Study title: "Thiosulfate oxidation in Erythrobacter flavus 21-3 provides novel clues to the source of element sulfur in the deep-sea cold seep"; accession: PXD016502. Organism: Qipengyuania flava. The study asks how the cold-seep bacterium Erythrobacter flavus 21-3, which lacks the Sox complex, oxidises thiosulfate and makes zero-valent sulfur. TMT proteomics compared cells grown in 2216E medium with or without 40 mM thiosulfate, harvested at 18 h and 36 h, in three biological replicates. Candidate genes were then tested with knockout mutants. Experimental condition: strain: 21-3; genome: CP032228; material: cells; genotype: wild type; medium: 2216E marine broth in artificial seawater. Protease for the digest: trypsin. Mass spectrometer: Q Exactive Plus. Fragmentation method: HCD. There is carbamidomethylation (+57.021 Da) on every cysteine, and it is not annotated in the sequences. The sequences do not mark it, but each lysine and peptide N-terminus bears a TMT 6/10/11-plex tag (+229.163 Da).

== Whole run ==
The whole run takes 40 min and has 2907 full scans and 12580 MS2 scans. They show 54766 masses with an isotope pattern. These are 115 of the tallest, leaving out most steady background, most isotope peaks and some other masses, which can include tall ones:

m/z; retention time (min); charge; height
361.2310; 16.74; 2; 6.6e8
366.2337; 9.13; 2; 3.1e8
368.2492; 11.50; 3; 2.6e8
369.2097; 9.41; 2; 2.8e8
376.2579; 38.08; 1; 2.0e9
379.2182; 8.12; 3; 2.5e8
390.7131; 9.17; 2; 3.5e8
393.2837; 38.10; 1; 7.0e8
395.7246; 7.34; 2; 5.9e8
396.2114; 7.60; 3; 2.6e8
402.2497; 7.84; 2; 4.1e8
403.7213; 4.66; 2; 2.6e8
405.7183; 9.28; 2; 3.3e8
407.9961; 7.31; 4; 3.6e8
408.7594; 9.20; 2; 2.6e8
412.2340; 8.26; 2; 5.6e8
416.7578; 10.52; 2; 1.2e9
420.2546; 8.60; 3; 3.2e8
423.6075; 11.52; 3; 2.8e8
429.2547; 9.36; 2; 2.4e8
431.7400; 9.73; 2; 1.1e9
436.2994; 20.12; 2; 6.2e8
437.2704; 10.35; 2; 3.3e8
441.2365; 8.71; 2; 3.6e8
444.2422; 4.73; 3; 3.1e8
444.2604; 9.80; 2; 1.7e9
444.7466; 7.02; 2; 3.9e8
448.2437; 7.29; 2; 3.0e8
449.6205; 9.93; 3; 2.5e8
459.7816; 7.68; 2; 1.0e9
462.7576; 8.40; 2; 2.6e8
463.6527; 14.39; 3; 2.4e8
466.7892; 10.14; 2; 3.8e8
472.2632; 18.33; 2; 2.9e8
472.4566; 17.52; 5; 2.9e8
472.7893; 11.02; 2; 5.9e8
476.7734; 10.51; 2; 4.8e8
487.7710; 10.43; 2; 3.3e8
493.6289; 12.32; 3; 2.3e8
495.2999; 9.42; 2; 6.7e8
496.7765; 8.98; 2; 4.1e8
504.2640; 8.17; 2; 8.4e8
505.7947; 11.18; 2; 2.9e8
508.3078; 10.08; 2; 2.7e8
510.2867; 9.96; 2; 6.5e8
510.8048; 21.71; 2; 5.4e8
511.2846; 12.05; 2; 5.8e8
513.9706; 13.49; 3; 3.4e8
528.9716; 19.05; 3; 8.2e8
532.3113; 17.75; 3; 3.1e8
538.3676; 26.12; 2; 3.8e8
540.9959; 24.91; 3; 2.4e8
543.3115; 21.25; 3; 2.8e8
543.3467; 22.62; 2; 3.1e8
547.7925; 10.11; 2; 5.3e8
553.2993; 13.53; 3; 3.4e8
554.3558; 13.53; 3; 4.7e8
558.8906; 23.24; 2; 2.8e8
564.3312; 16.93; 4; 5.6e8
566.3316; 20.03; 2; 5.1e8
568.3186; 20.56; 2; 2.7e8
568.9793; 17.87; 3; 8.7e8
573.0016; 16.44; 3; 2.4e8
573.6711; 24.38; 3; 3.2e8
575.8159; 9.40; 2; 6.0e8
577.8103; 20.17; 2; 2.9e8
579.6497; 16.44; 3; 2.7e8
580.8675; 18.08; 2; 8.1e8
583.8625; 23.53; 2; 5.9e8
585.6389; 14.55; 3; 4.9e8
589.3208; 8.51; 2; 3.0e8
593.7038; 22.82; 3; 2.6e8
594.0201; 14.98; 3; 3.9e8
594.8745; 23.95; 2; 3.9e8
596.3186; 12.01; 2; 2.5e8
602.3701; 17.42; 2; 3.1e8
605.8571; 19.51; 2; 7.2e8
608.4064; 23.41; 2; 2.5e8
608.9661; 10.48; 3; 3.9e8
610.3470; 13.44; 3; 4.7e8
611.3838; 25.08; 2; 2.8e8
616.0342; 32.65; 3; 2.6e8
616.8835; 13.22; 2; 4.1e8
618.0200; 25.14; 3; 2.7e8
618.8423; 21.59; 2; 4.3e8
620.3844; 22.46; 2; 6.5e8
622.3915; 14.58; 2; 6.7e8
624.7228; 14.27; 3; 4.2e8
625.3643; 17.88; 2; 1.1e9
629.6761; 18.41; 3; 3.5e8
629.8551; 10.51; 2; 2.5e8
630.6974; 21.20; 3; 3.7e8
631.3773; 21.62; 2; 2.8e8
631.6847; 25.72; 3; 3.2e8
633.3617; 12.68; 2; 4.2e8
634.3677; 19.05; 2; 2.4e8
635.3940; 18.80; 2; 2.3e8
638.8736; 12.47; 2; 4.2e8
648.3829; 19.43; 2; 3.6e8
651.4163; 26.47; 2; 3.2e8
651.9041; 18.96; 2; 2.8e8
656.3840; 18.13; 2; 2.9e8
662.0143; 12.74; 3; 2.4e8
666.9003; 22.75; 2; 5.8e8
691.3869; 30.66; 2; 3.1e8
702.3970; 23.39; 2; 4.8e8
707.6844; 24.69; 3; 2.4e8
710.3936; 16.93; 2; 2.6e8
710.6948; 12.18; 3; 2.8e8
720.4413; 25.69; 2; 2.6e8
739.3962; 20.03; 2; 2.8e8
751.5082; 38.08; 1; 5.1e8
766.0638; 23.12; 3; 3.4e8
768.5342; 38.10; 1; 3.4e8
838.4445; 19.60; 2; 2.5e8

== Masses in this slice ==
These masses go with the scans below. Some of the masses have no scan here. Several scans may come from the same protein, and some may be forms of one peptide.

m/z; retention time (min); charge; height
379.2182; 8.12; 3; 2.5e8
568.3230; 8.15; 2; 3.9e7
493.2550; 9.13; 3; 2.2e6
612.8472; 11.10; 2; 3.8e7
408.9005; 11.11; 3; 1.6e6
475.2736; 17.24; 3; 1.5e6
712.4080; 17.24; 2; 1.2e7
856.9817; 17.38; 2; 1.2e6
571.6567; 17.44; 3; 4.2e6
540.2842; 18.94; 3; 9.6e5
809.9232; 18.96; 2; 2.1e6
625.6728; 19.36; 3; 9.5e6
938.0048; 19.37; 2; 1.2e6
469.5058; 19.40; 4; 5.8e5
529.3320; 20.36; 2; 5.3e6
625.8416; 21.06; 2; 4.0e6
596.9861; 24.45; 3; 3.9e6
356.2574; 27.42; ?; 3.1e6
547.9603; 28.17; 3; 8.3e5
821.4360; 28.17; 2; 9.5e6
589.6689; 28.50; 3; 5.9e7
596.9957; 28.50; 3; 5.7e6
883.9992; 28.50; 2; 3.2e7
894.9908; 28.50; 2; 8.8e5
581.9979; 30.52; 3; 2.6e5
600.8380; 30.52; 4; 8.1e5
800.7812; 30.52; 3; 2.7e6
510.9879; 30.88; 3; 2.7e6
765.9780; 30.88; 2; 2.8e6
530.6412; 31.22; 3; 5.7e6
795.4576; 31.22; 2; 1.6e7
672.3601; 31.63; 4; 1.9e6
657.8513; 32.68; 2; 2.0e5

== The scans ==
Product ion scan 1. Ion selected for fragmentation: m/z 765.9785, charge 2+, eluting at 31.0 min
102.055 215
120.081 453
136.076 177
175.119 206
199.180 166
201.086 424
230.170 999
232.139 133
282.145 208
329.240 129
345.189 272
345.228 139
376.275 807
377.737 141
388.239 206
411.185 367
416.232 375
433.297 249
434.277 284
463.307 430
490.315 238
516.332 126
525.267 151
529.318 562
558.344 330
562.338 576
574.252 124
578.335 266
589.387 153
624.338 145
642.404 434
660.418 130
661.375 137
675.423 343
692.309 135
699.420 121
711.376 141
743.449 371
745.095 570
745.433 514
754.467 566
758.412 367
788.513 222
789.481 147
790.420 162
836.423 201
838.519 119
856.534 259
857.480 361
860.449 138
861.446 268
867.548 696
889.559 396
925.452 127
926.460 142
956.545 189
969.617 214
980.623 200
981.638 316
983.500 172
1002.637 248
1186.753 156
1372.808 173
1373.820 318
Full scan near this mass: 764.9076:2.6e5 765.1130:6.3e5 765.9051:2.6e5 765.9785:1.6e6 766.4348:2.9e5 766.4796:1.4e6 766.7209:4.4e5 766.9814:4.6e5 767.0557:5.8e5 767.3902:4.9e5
Ion assignments: tag ion (230.170), y1 (376.275), y3 (562.338), b3 (529.318), b4 (642.404), y6 (889.559), b2 (416.232), b5 (743.449), y4 (675.423), b6 (856.534), y7 (1002.637), y5 (788.513), imm(E) (102.055), b7 (969.617), a2 (388.239), y9 (1186.753), b6-H2O (838.519)
Candidate sequences:
1. DALLTLLGEK [0.99]

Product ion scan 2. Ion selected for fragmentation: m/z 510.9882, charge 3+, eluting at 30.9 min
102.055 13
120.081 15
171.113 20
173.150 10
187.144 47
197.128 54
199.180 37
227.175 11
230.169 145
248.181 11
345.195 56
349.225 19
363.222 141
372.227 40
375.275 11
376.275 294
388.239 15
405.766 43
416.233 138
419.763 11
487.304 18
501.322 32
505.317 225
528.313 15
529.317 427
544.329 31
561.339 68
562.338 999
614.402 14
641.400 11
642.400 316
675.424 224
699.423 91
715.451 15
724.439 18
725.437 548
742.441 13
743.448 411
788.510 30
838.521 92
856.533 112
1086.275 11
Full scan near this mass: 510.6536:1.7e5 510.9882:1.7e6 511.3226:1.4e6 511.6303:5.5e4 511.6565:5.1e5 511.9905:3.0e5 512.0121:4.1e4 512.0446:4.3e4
Same neutral mass as scan 1, at another charge and at about the same time. The peaks in common include scan 1's b3, b4, b5, b6, y1, y3, y4 and y5.
Ion assignments: y3 (562.338), b5-H2O (725.437), b3 (529.317), b5 (743.448), b4 (642.400), y1 (376.275), y2 (505.317), y4 (675.424), tag ion (230.169), b2 (416.233), b6 (856.533), b6-H2O (838.521), b1 (345.195), internal-LL-CO (199.180), a3 (501.322), y3-H2O (544.329), y5 (788.510), internal-LG (171.113), y2-H2O (487.304), a2 (388.239), a5 (715.451), a4 (614.402), imm(E) (102.055), internal-LL (227.175)
Candidate sequences:
1. DALLTLLGEK [0.99]

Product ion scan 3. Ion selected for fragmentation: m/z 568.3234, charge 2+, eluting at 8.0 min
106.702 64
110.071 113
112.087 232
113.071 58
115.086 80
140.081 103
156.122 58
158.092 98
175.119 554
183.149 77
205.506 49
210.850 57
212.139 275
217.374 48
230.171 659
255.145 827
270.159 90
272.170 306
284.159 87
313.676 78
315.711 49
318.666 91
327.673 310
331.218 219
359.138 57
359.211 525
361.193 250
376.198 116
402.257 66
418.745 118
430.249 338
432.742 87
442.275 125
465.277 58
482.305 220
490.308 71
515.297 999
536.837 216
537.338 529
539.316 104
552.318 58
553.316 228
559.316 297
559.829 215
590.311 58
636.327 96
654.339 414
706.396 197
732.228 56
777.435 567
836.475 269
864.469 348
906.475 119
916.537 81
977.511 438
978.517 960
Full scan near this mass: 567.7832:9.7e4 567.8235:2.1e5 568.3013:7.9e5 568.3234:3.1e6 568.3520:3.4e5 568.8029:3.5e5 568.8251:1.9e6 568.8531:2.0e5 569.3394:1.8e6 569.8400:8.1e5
Ion assignments: y2-NH3 (255.145), tag ion (230.171), y7 (777.435), y1 (175.119), b1 (359.211), b4 (654.339), b6 (864.469), b2 (430.249), b4++ (327.673), y2 (272.170), precursor-H2O++ (559.316), a6 (836.475), imm(R-NH3) (112.087), y4 (482.305), a1 (331.218), y6 (706.396), b5++ (376.198), imm(H) (110.071), a3 (539.316), y1-NH3 (158.092), b4-H2O (636.327), b4-H2O++ (318.666), b6++ (432.742), a2 (402.257), y5-NH3 (552.318), y4-NH3 (465.277)
Candidate sequences:
1. EAHSPLPR [0.99]

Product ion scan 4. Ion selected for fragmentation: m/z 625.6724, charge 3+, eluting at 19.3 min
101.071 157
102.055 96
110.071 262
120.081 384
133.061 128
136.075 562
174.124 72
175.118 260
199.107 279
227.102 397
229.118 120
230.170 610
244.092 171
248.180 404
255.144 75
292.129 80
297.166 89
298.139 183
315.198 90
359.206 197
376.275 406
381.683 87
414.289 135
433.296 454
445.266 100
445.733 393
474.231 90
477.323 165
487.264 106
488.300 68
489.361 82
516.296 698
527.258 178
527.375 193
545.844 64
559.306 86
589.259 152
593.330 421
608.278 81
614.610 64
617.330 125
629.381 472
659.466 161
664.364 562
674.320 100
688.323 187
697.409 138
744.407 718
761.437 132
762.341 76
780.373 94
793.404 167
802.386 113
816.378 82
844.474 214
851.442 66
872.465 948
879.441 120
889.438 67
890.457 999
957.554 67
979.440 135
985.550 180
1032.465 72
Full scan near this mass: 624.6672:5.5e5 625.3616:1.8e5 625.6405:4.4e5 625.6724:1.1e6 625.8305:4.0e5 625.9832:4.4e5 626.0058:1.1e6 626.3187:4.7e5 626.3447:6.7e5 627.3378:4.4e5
Ion assignments: y6 (890.457), b7 (872.465), b6 (744.407), b4 (516.296), tag ion (230.170), y4 (664.364), b5 (629.381), y2 (433.296), y3 (593.330), y1 (376.275), internal-PE (227.102), y6++ (445.733), internal-PE-CO (199.107), a7 (844.474), internal-PEA (298.139), b8 (985.550), internal-DQ (244.092), y5 (793.404), imm(Q) (101.071), internal-LD (229.118), imm(E) (102.055), y3++ (297.166), a4 (488.300), a8 (957.554)
Candidate sequences:
1. GASALDQIPEACGK [0.99]

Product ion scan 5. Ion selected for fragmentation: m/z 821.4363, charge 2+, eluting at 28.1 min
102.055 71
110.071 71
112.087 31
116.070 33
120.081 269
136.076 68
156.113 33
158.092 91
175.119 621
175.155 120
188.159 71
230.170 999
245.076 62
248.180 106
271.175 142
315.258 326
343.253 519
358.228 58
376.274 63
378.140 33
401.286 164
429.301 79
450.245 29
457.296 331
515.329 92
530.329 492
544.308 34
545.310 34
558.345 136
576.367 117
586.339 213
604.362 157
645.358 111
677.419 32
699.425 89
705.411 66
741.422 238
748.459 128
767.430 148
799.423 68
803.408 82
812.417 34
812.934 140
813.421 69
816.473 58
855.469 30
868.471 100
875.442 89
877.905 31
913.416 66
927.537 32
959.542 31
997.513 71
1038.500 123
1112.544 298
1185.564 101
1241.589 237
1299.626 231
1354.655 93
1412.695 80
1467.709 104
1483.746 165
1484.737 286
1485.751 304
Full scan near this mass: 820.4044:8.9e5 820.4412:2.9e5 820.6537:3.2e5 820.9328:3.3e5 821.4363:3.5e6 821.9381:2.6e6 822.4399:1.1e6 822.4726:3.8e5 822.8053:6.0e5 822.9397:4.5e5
Ion assignments: tag ion (230.170), y1 (175.119), b1 (343.253), y4 (530.329), b2 (457.296), a1 (315.258), b7 (1112.544), imm(F) (120.081), b8 (1241.589), y10 (1299.626), y3 (401.286), b3 (604.362), b4 (767.430), y2-NH3 (271.175), precursor-NH3++ (812.934), y8 (1038.500), a3 (576.367), y5 (645.358), y9 (1185.564), b5 (868.471), b9 (1354.655), y1-NH3 (158.092), y7 (875.442), a2 (429.301), b6 (997.513), imm(E) (102.055), imm(Y) (136.076), internal-ED (245.076), precursor-H2O++ (812.417), imm(R-NH3) (112.087)
Candidate sequences:
1. LNFYTEDELLR [0.99]

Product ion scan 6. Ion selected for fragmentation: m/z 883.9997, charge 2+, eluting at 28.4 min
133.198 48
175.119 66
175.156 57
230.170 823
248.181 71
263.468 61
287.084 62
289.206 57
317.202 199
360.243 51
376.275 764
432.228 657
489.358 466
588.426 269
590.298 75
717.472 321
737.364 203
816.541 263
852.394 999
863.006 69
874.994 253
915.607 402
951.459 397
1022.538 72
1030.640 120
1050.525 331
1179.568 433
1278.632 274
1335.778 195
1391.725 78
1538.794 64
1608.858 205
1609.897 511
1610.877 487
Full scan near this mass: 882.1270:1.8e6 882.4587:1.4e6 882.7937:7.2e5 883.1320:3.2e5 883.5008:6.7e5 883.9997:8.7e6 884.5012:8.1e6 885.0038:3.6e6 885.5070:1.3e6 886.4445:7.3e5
Ion assignments: b6 (852.394), tag ion (230.170), y1 (376.275), b2 (432.228), y2 (489.358), b9 (1179.568), y6 (915.607), b7 (951.459), b8 (1050.525), y4 (717.472), b10 (1278.632), y3 (588.426), y5 (816.541), precursor-H2O++ (874.994), b5 (737.364), b1 (317.202), y10 (1335.778), y7 (1030.640), b11 (1391.725), b4 (590.298), a8 (1022.538), a1 (289.206)
Candidate sequences:
1. SDTGFDVVEVLK [0.99]

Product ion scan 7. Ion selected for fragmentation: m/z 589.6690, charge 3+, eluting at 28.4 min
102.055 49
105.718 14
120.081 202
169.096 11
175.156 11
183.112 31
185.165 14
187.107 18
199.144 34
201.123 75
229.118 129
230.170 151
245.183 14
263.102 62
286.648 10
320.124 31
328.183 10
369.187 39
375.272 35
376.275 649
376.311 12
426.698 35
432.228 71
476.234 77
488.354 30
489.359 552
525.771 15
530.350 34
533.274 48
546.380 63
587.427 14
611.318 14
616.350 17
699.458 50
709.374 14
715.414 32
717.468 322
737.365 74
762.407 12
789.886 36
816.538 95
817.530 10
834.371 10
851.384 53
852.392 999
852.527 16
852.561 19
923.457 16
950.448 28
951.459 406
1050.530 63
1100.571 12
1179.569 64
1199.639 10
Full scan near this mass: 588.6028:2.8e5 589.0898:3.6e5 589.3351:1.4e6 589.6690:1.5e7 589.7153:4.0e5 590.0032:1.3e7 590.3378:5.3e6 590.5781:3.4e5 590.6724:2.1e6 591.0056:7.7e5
Same neutral mass as scan 6, at another charge and at about the same time. Recurring here: that scan's b6, b7, b8, b9, y1, y2, y4 and y5.
Ion assignments: b6 (852.392), y1 (376.275), y2 (489.359), b7 (951.459), y4 (717.468), imm(F) (120.081), tag ion (230.170), internal-VE (229.118), y5 (816.538), internal-VE-CO (201.123), b5 (737.365), b2 (432.228), b9 (1179.569), b8 (1050.530), internal-FD (263.102), y4-H2O (699.458), imm(E) (102.055), b3 (533.274), internal-VV (199.144), internal-GFD (320.124), a5 (709.374), y2++ (245.183), internal-VVE (328.183)
Candidate sequences:
1. SDTGFDVVEVLK [0.99]

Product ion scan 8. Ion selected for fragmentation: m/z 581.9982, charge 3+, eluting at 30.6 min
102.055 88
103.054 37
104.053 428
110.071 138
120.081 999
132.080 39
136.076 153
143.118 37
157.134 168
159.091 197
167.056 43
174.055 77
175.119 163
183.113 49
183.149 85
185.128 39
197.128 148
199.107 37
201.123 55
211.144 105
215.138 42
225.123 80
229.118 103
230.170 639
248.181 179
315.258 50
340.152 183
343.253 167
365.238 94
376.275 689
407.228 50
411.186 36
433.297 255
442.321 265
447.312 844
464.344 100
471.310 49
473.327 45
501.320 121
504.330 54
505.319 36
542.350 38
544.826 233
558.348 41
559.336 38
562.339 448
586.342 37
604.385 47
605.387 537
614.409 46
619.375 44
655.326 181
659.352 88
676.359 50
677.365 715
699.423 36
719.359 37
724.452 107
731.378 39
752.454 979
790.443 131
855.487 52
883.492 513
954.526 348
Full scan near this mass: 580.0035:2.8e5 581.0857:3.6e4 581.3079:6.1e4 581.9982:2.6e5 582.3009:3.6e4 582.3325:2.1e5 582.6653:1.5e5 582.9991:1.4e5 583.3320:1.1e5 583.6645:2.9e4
Ion assignments: imm(F) (120.081), b4 (752.454), y2 (447.312), y4 (677.365), y1 (376.275), tag ion (230.170), b3 (605.387), b5 (883.492), y3 (562.339), imm(M) (104.053), b6 (954.526), b2 (442.321), internal-AI-CO (157.134), b1 (343.253), imm(Y) (136.076), y5 (790.443), internal-ID (229.118), y4-H2O (659.352), internal-ID-CO (201.123), a1 (315.258), internal-AI (185.128)
Candidate sequences:
1. LVYFMAIDN[+0.9840]AK [0.99]

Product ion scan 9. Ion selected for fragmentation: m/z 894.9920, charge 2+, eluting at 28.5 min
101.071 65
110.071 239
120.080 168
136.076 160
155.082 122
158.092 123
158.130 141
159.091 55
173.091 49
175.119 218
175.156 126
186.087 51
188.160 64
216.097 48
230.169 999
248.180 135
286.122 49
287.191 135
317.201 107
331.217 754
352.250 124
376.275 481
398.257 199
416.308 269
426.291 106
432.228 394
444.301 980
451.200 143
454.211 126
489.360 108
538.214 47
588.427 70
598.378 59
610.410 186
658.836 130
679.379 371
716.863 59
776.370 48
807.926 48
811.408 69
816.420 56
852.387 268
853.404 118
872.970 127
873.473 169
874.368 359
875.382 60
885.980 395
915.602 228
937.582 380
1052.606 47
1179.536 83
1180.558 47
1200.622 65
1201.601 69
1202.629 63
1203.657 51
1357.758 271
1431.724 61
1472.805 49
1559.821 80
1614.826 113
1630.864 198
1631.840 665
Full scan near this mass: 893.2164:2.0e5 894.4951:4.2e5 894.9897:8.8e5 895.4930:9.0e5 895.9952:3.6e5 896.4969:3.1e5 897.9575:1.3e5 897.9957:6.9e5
Against scan 7, the neutral mass is about 21.98 Da heavier. Recurring here: scan 7's b2, b6, y1 and y2.
Ion assignments: tag ion (230.169), y1 (376.275), precursor-H2O++ (885.980), b2 (432.228), y6 (937.582), y10++ (679.379), y10 (1357.758), b6 (852.387), imm(F) (120.080), y2 (489.360), b1 (317.201), y3 (588.427), y11 (1472.805), y7 (1052.606)
Candidate sequences:
1. SDTGFDVVEVLK and a sodium ion in place of a proton (+21.982 Da), position not fixed by the fragments [0.90]

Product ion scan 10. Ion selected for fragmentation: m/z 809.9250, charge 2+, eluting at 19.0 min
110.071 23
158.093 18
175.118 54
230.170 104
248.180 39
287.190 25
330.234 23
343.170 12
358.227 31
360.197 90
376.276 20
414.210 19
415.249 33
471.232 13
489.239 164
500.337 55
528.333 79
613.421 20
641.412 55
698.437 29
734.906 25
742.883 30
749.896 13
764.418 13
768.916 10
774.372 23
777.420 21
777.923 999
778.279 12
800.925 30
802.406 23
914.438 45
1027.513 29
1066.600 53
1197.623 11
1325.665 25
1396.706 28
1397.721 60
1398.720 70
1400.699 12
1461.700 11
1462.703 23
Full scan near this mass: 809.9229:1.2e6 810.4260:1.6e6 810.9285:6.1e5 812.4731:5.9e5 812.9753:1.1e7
Ion assignments: precursor-CH4SO++ (777.923), y5 (489.239), tag ion (230.170), y4 (360.197), b4 (528.333), b5 (641.412), a4 (500.337), y1 (175.118), b10-CH4SO (1066.600), b3 (415.249), b2 (358.227), b6 (698.437), y11-CH4SO (1027.513), b1 (287.190), y8 (774.372), a2 (330.234), a5 (613.421), y1-NH3 (158.093), y5-H2O (471.232), y4-NH3 (343.170), y13-CH4SO (1197.623)
Candidate sequences:
1. GAGLLGM[+15.9949]GIDEGGAR [0.99]

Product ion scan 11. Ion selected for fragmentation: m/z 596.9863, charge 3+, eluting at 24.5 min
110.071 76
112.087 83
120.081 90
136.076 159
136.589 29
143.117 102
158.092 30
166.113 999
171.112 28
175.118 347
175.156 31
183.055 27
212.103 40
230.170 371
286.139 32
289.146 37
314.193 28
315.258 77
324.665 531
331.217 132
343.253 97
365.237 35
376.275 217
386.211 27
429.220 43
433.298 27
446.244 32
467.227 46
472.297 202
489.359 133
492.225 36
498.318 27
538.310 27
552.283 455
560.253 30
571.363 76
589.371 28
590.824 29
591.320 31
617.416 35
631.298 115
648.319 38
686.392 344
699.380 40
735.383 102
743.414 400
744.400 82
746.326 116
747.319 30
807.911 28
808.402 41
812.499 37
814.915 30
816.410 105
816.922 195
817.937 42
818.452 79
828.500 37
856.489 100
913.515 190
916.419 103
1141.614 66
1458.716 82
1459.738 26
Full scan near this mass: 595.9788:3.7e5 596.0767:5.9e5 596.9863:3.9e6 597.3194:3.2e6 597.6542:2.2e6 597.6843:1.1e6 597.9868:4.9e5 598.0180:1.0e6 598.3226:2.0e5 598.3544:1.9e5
Ion assignments: y2++ (166.113), y5++ (324.665), y10++ (552.283), b5 (743.414), tag ion (230.170), y1 (175.118), b4 (686.392), b2 (472.297), b7 (913.515), y2 (331.217), y6-NH3 (746.326), y5-NH3 (631.298), y8-NH3 (916.419), internal-GL-CO (143.117), b6 (856.489), b1 (343.253), imm(R-NH3) (112.087), b12 (1458.716), a1 (315.258), b3 (571.363), b9 (1141.614), y8++ (467.227), y3-NH3 (429.220), y5 (648.319), a6 (828.500), y4++ (289.146), internal-DGL (286.139), y3 (446.244), precursor-NH3+++ (591.320), y1-NH3 (158.092), y4-NH3 (560.253), internal-GL (171.112), y2-NH3 (314.193), b13++ (807.911)
Candidate sequences:
1. LEVDGLGLDAMDRR [0.99]

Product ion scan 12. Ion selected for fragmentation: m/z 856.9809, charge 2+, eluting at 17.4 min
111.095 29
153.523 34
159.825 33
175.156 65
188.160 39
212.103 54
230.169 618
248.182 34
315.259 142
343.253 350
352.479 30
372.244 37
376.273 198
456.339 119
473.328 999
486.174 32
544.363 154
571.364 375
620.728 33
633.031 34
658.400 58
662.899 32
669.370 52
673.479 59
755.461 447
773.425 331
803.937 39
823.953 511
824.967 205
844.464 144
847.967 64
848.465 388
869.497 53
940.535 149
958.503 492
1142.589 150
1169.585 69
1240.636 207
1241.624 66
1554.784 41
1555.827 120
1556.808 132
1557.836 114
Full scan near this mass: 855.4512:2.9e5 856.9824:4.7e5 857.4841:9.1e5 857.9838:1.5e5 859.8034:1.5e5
Ion assignments: y2 (473.328), tag ion (230.169), b7 (958.503), y5 (755.461), precursor-NH3++ (848.465), b3 (571.364), b1 (343.253), b5 (773.425), b10 (1240.636), y1 (376.273), y3 (544.363), y9 (1142.589), y7 (940.535), b6 (844.464), a1 (315.259), b2 (456.339), b9 (1169.585), precursor-H2O++ (847.967), b4 (658.400), internal-NP (212.103), y6 (869.497)
Candidate sequences:
1. ILDSDANPNAPK [0.99]

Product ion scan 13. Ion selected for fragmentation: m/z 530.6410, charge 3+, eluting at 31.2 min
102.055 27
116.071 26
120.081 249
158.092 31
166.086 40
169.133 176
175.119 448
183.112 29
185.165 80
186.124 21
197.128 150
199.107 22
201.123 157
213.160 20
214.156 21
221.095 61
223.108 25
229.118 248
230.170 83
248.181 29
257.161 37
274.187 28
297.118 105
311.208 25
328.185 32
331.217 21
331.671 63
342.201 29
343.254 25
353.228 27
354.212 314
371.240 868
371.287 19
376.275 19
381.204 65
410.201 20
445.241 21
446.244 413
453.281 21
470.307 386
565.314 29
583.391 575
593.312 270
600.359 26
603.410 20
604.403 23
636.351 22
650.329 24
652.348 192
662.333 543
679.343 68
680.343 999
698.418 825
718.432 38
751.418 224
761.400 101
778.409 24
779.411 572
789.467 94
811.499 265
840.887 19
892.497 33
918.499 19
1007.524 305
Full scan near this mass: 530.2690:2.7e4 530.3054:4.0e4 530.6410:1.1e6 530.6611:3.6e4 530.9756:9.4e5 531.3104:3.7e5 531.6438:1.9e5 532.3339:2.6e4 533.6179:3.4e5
Ion assignments: b4 (680.343), y3 (371.240), y6 (698.418), y5 (583.391), b5 (779.411), b4-H2O (662.333), y1 (175.119), b2 (446.244), y4 (470.307), y3-NH3 (354.212), b7 (1007.524), b3 (593.312), y7 (811.499), imm(F) (120.081), internal-LD (229.118), a5 (751.418), a4 (652.348), internal-VP-CO (169.133), internal-LD-CO (201.123), internal-VP (197.128), b5-H2O (761.400), tag ion (230.170), internal-VL-CO (185.165), y2-NH3 (257.161), b6 (892.497), internal-VLD (328.185), y1-NH3 (158.092), internal-LDL (342.201), a3 (565.314), y2 (274.187), y3-H2O (353.228), b1 (331.217), y4-NH3 (453.281), y3++ (186.124), internal-VL (213.160)
Candidate sequences:
1. TDFSVLDLVPVR [0.99]

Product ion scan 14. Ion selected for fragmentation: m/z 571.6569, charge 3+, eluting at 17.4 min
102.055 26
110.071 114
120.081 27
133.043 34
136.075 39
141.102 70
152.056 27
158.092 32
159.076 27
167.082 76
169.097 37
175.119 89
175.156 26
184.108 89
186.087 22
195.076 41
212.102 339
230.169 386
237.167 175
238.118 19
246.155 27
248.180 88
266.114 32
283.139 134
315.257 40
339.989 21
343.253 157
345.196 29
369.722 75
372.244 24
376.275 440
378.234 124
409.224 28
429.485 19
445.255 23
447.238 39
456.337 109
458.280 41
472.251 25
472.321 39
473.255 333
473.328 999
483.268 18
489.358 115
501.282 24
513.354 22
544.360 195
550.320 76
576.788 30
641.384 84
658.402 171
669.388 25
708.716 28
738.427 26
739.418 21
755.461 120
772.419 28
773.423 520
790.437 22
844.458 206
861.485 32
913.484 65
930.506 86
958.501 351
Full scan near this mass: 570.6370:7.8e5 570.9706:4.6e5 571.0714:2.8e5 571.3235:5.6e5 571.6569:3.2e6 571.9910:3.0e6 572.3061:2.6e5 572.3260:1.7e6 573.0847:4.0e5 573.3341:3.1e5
Same neutral mass as scan 12, at another charge and at about the same time. Shared peaks include scan 12's b4, b5, b6, b7, y1, y2, y3 and y5.
Ion assignments: y2 (473.328), b5 (773.423), y1 (376.275), tag ion (230.169), b7 (958.501), internal-NP (212.102), b6 (844.458), y3 (544.360), y2++ (237.167), b4 (658.402), b1 (343.253), internal-ANP (283.139), y5++ (378.234), y5 (755.461), b2 (456.337), internal-NP-CO (184.108), a7 (930.506), y4-NH3 (641.384), y5-NH3++ (369.722), internal-AP-CO (141.102), a1 (315.257), internal-AP (169.097), internal-AN-CO (158.092), y5-NH3 (738.427), internal-AN (186.087)
Candidate sequences:
1. ILDSDANPNAPK [0.99]

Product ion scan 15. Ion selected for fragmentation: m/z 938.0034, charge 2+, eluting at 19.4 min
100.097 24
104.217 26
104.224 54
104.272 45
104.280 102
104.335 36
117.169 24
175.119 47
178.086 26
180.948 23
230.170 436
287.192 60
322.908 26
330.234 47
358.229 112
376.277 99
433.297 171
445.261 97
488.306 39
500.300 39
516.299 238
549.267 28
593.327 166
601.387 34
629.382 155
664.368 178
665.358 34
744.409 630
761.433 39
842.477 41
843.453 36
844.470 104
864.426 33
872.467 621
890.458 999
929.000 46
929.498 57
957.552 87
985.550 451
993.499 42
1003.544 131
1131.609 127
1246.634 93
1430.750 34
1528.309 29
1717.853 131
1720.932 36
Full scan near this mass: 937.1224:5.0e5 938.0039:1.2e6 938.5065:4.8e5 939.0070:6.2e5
The same neutral mass as scan 4, in a different charge state and at about the same time. Shared peaks include that scan's b6, b7, b8, y1, y2, y3, y4 and y6.
Ion assignments: y6 (890.458), b6 (744.409), b7 (872.467), b8 (985.550), tag ion (230.170), b4 (516.299), y4 (664.368), y2 (433.297), y3 (593.327), b5 (629.382), y7 (1003.544), y8 (1131.609), b2 (358.229), a7 (844.470), y1 (376.277), b3 (445.261), y9 (1246.634), a8 (957.552), b1 (287.192), precursor-NH3++ (929.498), a2 (330.234), precursor-H2O++ (929.000), a4 (488.306), y11 (1430.750), a5 (601.387)
Candidate sequences:
1. GASALDQIPEACGK [0.99]

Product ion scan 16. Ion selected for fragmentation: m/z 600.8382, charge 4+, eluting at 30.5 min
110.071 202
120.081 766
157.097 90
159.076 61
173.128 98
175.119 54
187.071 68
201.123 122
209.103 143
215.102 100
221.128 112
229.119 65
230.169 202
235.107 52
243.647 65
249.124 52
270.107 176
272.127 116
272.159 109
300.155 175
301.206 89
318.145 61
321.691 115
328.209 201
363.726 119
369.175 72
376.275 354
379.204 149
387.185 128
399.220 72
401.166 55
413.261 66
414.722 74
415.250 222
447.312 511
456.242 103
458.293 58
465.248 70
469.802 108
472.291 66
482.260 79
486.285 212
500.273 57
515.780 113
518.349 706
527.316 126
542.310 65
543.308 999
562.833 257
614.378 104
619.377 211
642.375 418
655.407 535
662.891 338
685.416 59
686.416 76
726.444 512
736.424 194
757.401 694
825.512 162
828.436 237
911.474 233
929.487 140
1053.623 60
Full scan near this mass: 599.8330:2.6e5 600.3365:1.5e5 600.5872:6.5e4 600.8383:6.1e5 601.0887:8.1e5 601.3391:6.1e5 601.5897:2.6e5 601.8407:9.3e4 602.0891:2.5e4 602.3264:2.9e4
Ion assignments: b4 (543.308), imm(F) (120.081), y3 (518.349), b6 (757.401), y4 (655.407), y5 (726.444), y2 (447.312), b5 (642.375), y1 (376.275), y11++ (662.891), y9++ (562.833), b7 (828.436), b8-H2O (911.474), b2 (415.250), b3 (486.285), y10++ (619.377), imm(H) (110.071), tag ion (230.169), y4++ (328.209), y12++ (736.424), internal-LAD (300.155), y6 (825.512), internal-AH (209.103), b8 (929.487), internal-VDAT (387.185), y8++ (527.316), internal-SL (201.123), y5++ (363.726), internal-TF-CO (221.128), internal-SLA (272.159), y7++ (469.802), a5 (614.378), internal-VD (215.102), internal-SL-CO (173.128), internal-GV (157.097), b1 (301.206), internal-ADLV (399.220), internal-DA (187.071), y6++ (413.261), internal-DL (229.119), internal-DA-CO (159.076), y8 (1053.623), a3 (458.293), internal-TF (249.124), internal-FS (235.107)
Candidate sequences:
1. ANAGVDATFSLADLVAHAAK [0.99]

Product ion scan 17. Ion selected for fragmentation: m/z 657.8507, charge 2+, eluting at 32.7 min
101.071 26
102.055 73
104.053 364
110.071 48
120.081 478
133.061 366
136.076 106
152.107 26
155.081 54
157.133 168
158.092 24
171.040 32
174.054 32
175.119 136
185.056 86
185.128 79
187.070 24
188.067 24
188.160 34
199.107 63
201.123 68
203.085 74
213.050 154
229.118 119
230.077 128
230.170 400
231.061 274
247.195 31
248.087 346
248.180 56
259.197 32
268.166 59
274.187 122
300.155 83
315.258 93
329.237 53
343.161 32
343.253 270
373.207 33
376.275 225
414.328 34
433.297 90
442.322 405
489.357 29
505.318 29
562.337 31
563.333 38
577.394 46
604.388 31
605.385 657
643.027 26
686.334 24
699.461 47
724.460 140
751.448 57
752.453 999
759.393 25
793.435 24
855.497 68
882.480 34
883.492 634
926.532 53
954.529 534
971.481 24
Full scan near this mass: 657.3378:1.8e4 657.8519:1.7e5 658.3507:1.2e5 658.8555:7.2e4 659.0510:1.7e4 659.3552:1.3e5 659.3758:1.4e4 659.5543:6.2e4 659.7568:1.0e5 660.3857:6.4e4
Against scan 8, this peptide measures about 429.29 Da lighter. Recurring here: that scan's b1, b2, b3, b4, b5 and b6.
Ion assignments: b4 (752.453), b3 (605.385), b5 (883.492), b6 (954.529), imm(F) (120.081), b2 (442.322), tag ion (230.170), y1 (133.061), imm(M) (104.053), y2 (248.087), y2-NH3 (231.061), b1 (343.253), internal-AI-CO (157.133), a4 (724.460), y2-H2O (230.077), internal-ID (229.118), imm(Y) (136.076), a1 (315.258), internal-AID (300.155), internal-AI (185.128), internal-MA (203.085), a5 (855.497), internal-ID-CO (201.123), a6 (926.532), a3 (577.394), a2 (414.328), y3-H2O (343.161)
Candidate sequences:
1. LVYFMAIDN [0.99]

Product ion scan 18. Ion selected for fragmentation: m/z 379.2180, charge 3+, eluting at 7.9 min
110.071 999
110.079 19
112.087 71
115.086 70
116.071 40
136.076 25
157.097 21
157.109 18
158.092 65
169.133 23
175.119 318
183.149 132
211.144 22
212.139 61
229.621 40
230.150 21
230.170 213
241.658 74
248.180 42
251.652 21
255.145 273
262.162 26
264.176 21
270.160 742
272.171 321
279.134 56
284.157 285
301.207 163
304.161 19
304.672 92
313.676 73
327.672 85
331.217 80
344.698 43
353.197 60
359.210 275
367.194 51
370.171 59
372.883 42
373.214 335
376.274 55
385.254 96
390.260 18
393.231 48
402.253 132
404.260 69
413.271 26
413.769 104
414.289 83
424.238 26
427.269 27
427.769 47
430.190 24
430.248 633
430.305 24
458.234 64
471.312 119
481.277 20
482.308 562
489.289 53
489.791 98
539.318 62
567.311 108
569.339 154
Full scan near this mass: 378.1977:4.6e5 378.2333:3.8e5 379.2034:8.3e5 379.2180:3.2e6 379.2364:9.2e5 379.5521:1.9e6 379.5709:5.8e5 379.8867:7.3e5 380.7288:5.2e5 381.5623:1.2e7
The same neutral mass as scan 3, at another charge and at about the same time. The peaks in common include that scan's b1, b2, b4++, y1, y2 and y4.
Ion assignments: imm(H) (110.071), b2 (430.248), y4 (482.308), precursor-H2O+++ (373.214), y2 (272.171), y1 (175.119), b3++ (284.157), b1 (359.210), y2-NH3 (255.145), tag ion (230.170), y5 (569.339), a2 (402.253), internal-PL-CO (183.149), b3 (567.311), y3 (385.254), b4++ (327.672), a1 (331.217), y4++ (241.658), imm(R-NH3) (112.087), y1-NH3 (158.092), a3 (539.318), b5-H2O++ (367.194), y6-H2O++ (344.698), internal-PL (211.144), y1-H2O (157.109)
Candidate sequences:
1. EAHSPLPR [0.99]

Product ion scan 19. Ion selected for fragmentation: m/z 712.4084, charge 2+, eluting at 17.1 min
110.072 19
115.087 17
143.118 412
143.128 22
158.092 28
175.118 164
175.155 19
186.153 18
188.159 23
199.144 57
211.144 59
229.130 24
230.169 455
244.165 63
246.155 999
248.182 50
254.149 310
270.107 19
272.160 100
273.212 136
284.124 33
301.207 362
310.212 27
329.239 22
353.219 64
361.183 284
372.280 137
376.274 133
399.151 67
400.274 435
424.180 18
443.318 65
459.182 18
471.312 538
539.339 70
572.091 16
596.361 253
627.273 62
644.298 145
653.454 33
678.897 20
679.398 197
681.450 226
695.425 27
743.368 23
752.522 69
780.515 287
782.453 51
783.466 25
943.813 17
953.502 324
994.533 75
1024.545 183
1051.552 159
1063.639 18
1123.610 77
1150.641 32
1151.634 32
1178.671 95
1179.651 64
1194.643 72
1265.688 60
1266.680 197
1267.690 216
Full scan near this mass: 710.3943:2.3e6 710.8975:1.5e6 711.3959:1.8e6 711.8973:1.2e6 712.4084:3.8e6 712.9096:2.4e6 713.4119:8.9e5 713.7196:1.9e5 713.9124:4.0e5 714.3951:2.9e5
Ion assignments: y2 (246.155), b3 (471.312), tag ion (230.169), b2 (400.274), b1 (301.207), y9 (953.502), b6 (780.515), y3 (361.183), b5 (681.450), y10 (1024.545), y1 (175.118), y6 (644.298), a2 (372.280), a1 (273.212), b10 (1178.671), y11 (1123.610), a6 (752.522), internal-PADD (399.151), a3 (443.318), y6-NH3 (627.273), internal-PL (211.144), internal-PAD (284.124), a5 (653.454), y1-NH3 (158.092), internal-PLV (310.212), y2-NH3 (229.130), y7 (743.368), y4-NH3 (459.182), b9 (1063.639)
Candidate sequences:
1. AVAPLVPADDAR [0.99]

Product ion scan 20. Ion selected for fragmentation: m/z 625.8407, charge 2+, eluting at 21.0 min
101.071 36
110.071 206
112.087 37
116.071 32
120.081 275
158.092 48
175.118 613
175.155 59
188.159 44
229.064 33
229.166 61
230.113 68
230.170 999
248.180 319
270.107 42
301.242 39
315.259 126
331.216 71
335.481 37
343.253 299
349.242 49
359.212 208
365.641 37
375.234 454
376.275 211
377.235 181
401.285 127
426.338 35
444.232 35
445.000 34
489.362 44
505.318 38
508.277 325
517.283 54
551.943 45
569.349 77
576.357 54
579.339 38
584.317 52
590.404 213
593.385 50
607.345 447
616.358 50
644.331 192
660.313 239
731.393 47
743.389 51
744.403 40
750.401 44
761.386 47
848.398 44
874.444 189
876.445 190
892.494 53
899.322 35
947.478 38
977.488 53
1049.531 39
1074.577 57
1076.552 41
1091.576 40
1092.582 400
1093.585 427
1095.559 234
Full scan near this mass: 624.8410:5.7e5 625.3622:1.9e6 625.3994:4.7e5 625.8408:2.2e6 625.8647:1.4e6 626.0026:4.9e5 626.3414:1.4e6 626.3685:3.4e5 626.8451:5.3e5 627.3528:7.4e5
Ion assignments: tag ion (230.170), y1 (175.118), y3 (375.234), b3 (607.345), b2 (508.277), imm(F) (120.081), y6 (644.331), b6 (876.445), y8 (874.444), b1 (377.235), b7 (977.488), a1 (349.242), y1-NH3 (158.092), internal-PGD (270.107), b8 (1076.552), imm(R-NH3) (112.087)
Candidate sequences:
1. FMVPGDTVR [0.99]

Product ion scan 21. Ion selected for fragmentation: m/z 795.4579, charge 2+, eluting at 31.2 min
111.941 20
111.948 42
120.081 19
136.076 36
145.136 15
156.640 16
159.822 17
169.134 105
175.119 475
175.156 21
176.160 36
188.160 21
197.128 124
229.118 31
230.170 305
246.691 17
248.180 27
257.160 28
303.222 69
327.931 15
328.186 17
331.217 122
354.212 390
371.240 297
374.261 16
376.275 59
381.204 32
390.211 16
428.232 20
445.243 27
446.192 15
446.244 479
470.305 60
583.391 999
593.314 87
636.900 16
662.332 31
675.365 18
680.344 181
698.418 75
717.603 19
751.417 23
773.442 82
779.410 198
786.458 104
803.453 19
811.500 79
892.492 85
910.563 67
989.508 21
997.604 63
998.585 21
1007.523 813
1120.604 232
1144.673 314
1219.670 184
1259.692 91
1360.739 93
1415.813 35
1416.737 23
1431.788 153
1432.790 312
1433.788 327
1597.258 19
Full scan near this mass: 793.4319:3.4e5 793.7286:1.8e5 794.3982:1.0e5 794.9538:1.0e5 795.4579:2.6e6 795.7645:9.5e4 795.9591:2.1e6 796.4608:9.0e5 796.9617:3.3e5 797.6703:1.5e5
The same neutral mass as scan 13, at another charge and at about the same time. Shared peaks include scan 13's b6, b7, y1, y3, y4, y5, y6 and y7.
Ion assignments: y5 (583.391), b7 (1007.523), b2 (446.244), y1 (175.119), y3-NH3 (354.212), y10 (1144.673), tag ion (230.170), y3 (371.240), b8 (1120.604), b5 (779.410), b9 (1219.670), b4 (680.344), internal-VP (197.128), b1 (331.217), internal-VP-CO (169.134), precursor-H2O++ (786.458), y11 (1259.692), b3 (593.314), b6 (892.492), y7 (811.500), y6 (698.418), a1 (303.222), y8 (910.563), y9 (997.604), y4 (470.305), b11 (1415.813), b4-H2O (662.332), internal-LD (229.118), y2-NH3 (257.160), a5 (751.417), b7-H2O (989.508), b2-H2O (428.232), imm(F) (120.081), internal-VLD (328.186)
Candidate sequences:
1. TDFSVLDLVPVR [0.99]

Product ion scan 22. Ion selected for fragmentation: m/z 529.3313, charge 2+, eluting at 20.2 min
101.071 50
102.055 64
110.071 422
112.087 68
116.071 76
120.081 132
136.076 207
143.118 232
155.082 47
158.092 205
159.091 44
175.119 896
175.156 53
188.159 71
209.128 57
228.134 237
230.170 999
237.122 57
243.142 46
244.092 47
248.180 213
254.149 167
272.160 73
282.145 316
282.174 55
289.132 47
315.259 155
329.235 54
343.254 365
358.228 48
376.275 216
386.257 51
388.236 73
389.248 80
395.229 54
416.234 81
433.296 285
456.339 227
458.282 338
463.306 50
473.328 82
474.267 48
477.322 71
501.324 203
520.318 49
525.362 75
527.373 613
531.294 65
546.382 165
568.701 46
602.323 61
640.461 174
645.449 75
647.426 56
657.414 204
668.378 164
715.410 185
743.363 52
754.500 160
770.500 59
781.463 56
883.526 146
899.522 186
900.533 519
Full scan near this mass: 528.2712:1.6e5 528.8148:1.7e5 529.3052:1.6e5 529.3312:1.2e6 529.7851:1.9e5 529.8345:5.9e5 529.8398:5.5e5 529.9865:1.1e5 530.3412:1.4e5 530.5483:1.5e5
Ion assignments: tag ion (230.170), y1 (175.119), b3 (527.373), b1 (343.254), b2 (456.339), y1-NH3 (158.092), y6 (715.410), b4 (640.461), b5 (754.500), a1 (315.259), imm(R-NH3) (112.087), y4 (531.294), imm(E) (102.055), y5 (602.323), precursor-H2O++ (520.318)
Candidate sequences:
1. LLALNER [0.99]

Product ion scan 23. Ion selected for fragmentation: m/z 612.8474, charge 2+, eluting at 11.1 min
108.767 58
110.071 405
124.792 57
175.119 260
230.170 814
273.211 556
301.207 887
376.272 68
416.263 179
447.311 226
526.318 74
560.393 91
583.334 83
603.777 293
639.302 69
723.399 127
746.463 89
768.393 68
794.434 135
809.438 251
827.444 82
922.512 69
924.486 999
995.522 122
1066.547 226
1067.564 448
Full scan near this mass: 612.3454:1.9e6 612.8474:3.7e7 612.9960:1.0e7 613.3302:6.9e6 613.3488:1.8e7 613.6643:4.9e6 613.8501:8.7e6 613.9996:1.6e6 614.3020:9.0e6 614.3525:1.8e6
Ion assignments: y9 (924.486), b1 (301.207), tag ion (230.170), a1 (273.211), y1 (175.119), b7 (809.438), y3 (416.263), b5 (583.334), y8 (827.444), b4 (526.318), b8 (922.512)
Candidate sequences:
1. APGAGPELQR [0.95]

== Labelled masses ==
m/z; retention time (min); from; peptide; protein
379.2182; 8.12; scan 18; EAHSPLPR; FAA hydrolase family protein (A0A5P6NE83)
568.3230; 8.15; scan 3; EAHSPLPR; FAA hydrolase family protein (A0A5P6NE83)
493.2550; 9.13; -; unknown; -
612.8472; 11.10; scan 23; APGAGPELQR; Luciferase-like monooxygenase (A0A3T1CF85)
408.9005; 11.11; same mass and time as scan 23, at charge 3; APGAGPELQR; Luciferase-like monooxygenase (A0A3T1CF85)
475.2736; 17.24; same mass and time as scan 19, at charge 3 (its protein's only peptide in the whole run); AVAPLVPADDAR; cmk (rests on one peptide)
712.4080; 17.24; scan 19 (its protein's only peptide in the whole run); AVAPLVPADDAR; cmk (rests on one peptide)
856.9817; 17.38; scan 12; ILDSDANPNAPK; dnaG
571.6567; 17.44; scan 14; ILDSDANPNAPK; dnaG
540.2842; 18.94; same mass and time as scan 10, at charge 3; GAGLLGM[+15.9949]GIDEGGAR; ruvB
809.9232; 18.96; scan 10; GAGLLGM[+15.9949]GIDEGGAR; ruvB
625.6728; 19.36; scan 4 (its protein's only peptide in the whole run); GASALDQIPEACGK; Chemotaxis protein (A0A222EUR6) (rests on one peptide)
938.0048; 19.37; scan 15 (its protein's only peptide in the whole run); GASALDQIPEACGK; Chemotaxis protein (A0A222EUR6) (rests on one peptide)
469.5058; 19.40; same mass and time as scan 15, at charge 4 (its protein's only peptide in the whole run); GASALDQIPEACGK; Chemotaxis protein (A0A222EUR6) (rests on one peptide)
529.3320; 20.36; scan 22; LLALNER; dnaG
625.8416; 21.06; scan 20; FMVPGDTVR; FAA hydrolase family protein (A0A5P6NE83)
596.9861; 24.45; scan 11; LEVDGLGLDAMDRR; ruvB
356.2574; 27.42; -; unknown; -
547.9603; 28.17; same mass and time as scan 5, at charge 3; LNFYTEDELLR; ruvB
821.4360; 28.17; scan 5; LNFYTEDELLR; ruvB
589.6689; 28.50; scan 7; SDTGFDVVEVLK; fabZ
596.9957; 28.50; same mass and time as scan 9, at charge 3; SDTGFDVVEVLK plus a sodium ion in place of a proton (+21.982 Da), site not determined; fabZ
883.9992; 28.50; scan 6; SDTGFDVVEVLK; fabZ
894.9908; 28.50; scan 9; SDTGFDVVEVLK + a sodium ion in place of a proton (+21.982 Da) (site open); fabZ
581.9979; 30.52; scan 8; LVYFMAIDN[+0.9840]AK; fabZ
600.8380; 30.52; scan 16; ANAGVDATFSLADLVAHAAK; FAA hydrolase family protein (A0A5P6NE83)
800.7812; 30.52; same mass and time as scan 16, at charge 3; ANAGVDATFSLADLVAHAAK; FAA hydrolase family protein (A0A5P6NE83)
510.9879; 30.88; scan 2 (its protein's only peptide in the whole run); DALLTLLGEK; RNA polymerase sigma factor (A0A222EX96) (rests on one peptide)
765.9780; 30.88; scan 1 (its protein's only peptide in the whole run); DALLTLLGEK; RNA polymerase sigma factor (A0A222EX96) (rests on one peptide)
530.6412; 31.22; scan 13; TDFSVLDLVPVR; Luciferase-like monooxygenase (A0A3T1CF85)
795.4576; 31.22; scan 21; TDFSVLDLVPVR; Luciferase-like monooxygenase (A0A3T1CF85)
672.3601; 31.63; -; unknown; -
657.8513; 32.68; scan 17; LVYFMAIDN; fabZ

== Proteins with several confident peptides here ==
- Scans 3, 16, 18 and 20: 3 peptides of FAA hydrolase family protein (D0Y83_14045, A0A5P6NE83, Qipengyuania flava). These scans cover residues 70-77, 231-250 and 306-314 of its 336 residues.
- Scans 5, 10 and 11: 3 peptides of Holliday junction branch migration complex subunit RuvB (ruvB, A0A5P6N9N6, Qipengyuania flava). These scans cover residues 179-189, 194-208 and 252-265 of its 341 residues.
- Scans 6, 7, 8, 9 and 17: 3 peptides of 3-hydroxyacyl-[acyl-carrier-protein] dehydratase FabZ (fabZ, A0A3T1CHS4, Qipengyuania flava). These scans cover residues 3-14 and 89-99 of its 151 residues.
- Scans 12, 14 and 22: 2 peptides of DNA primase (dnaG, A0A5P6NFF3, Qipengyuania flava). These scans cover residues 216-227 and 595-601 of its 618 residues.
- Scans 13, 21 and 23: 2 peptides of Luciferase-like monooxygenase (EKJ_04740, A0A3T1CF85, Qipengyuania flava). These scans cover residues 2-13 and 109-118 of its 325 residues.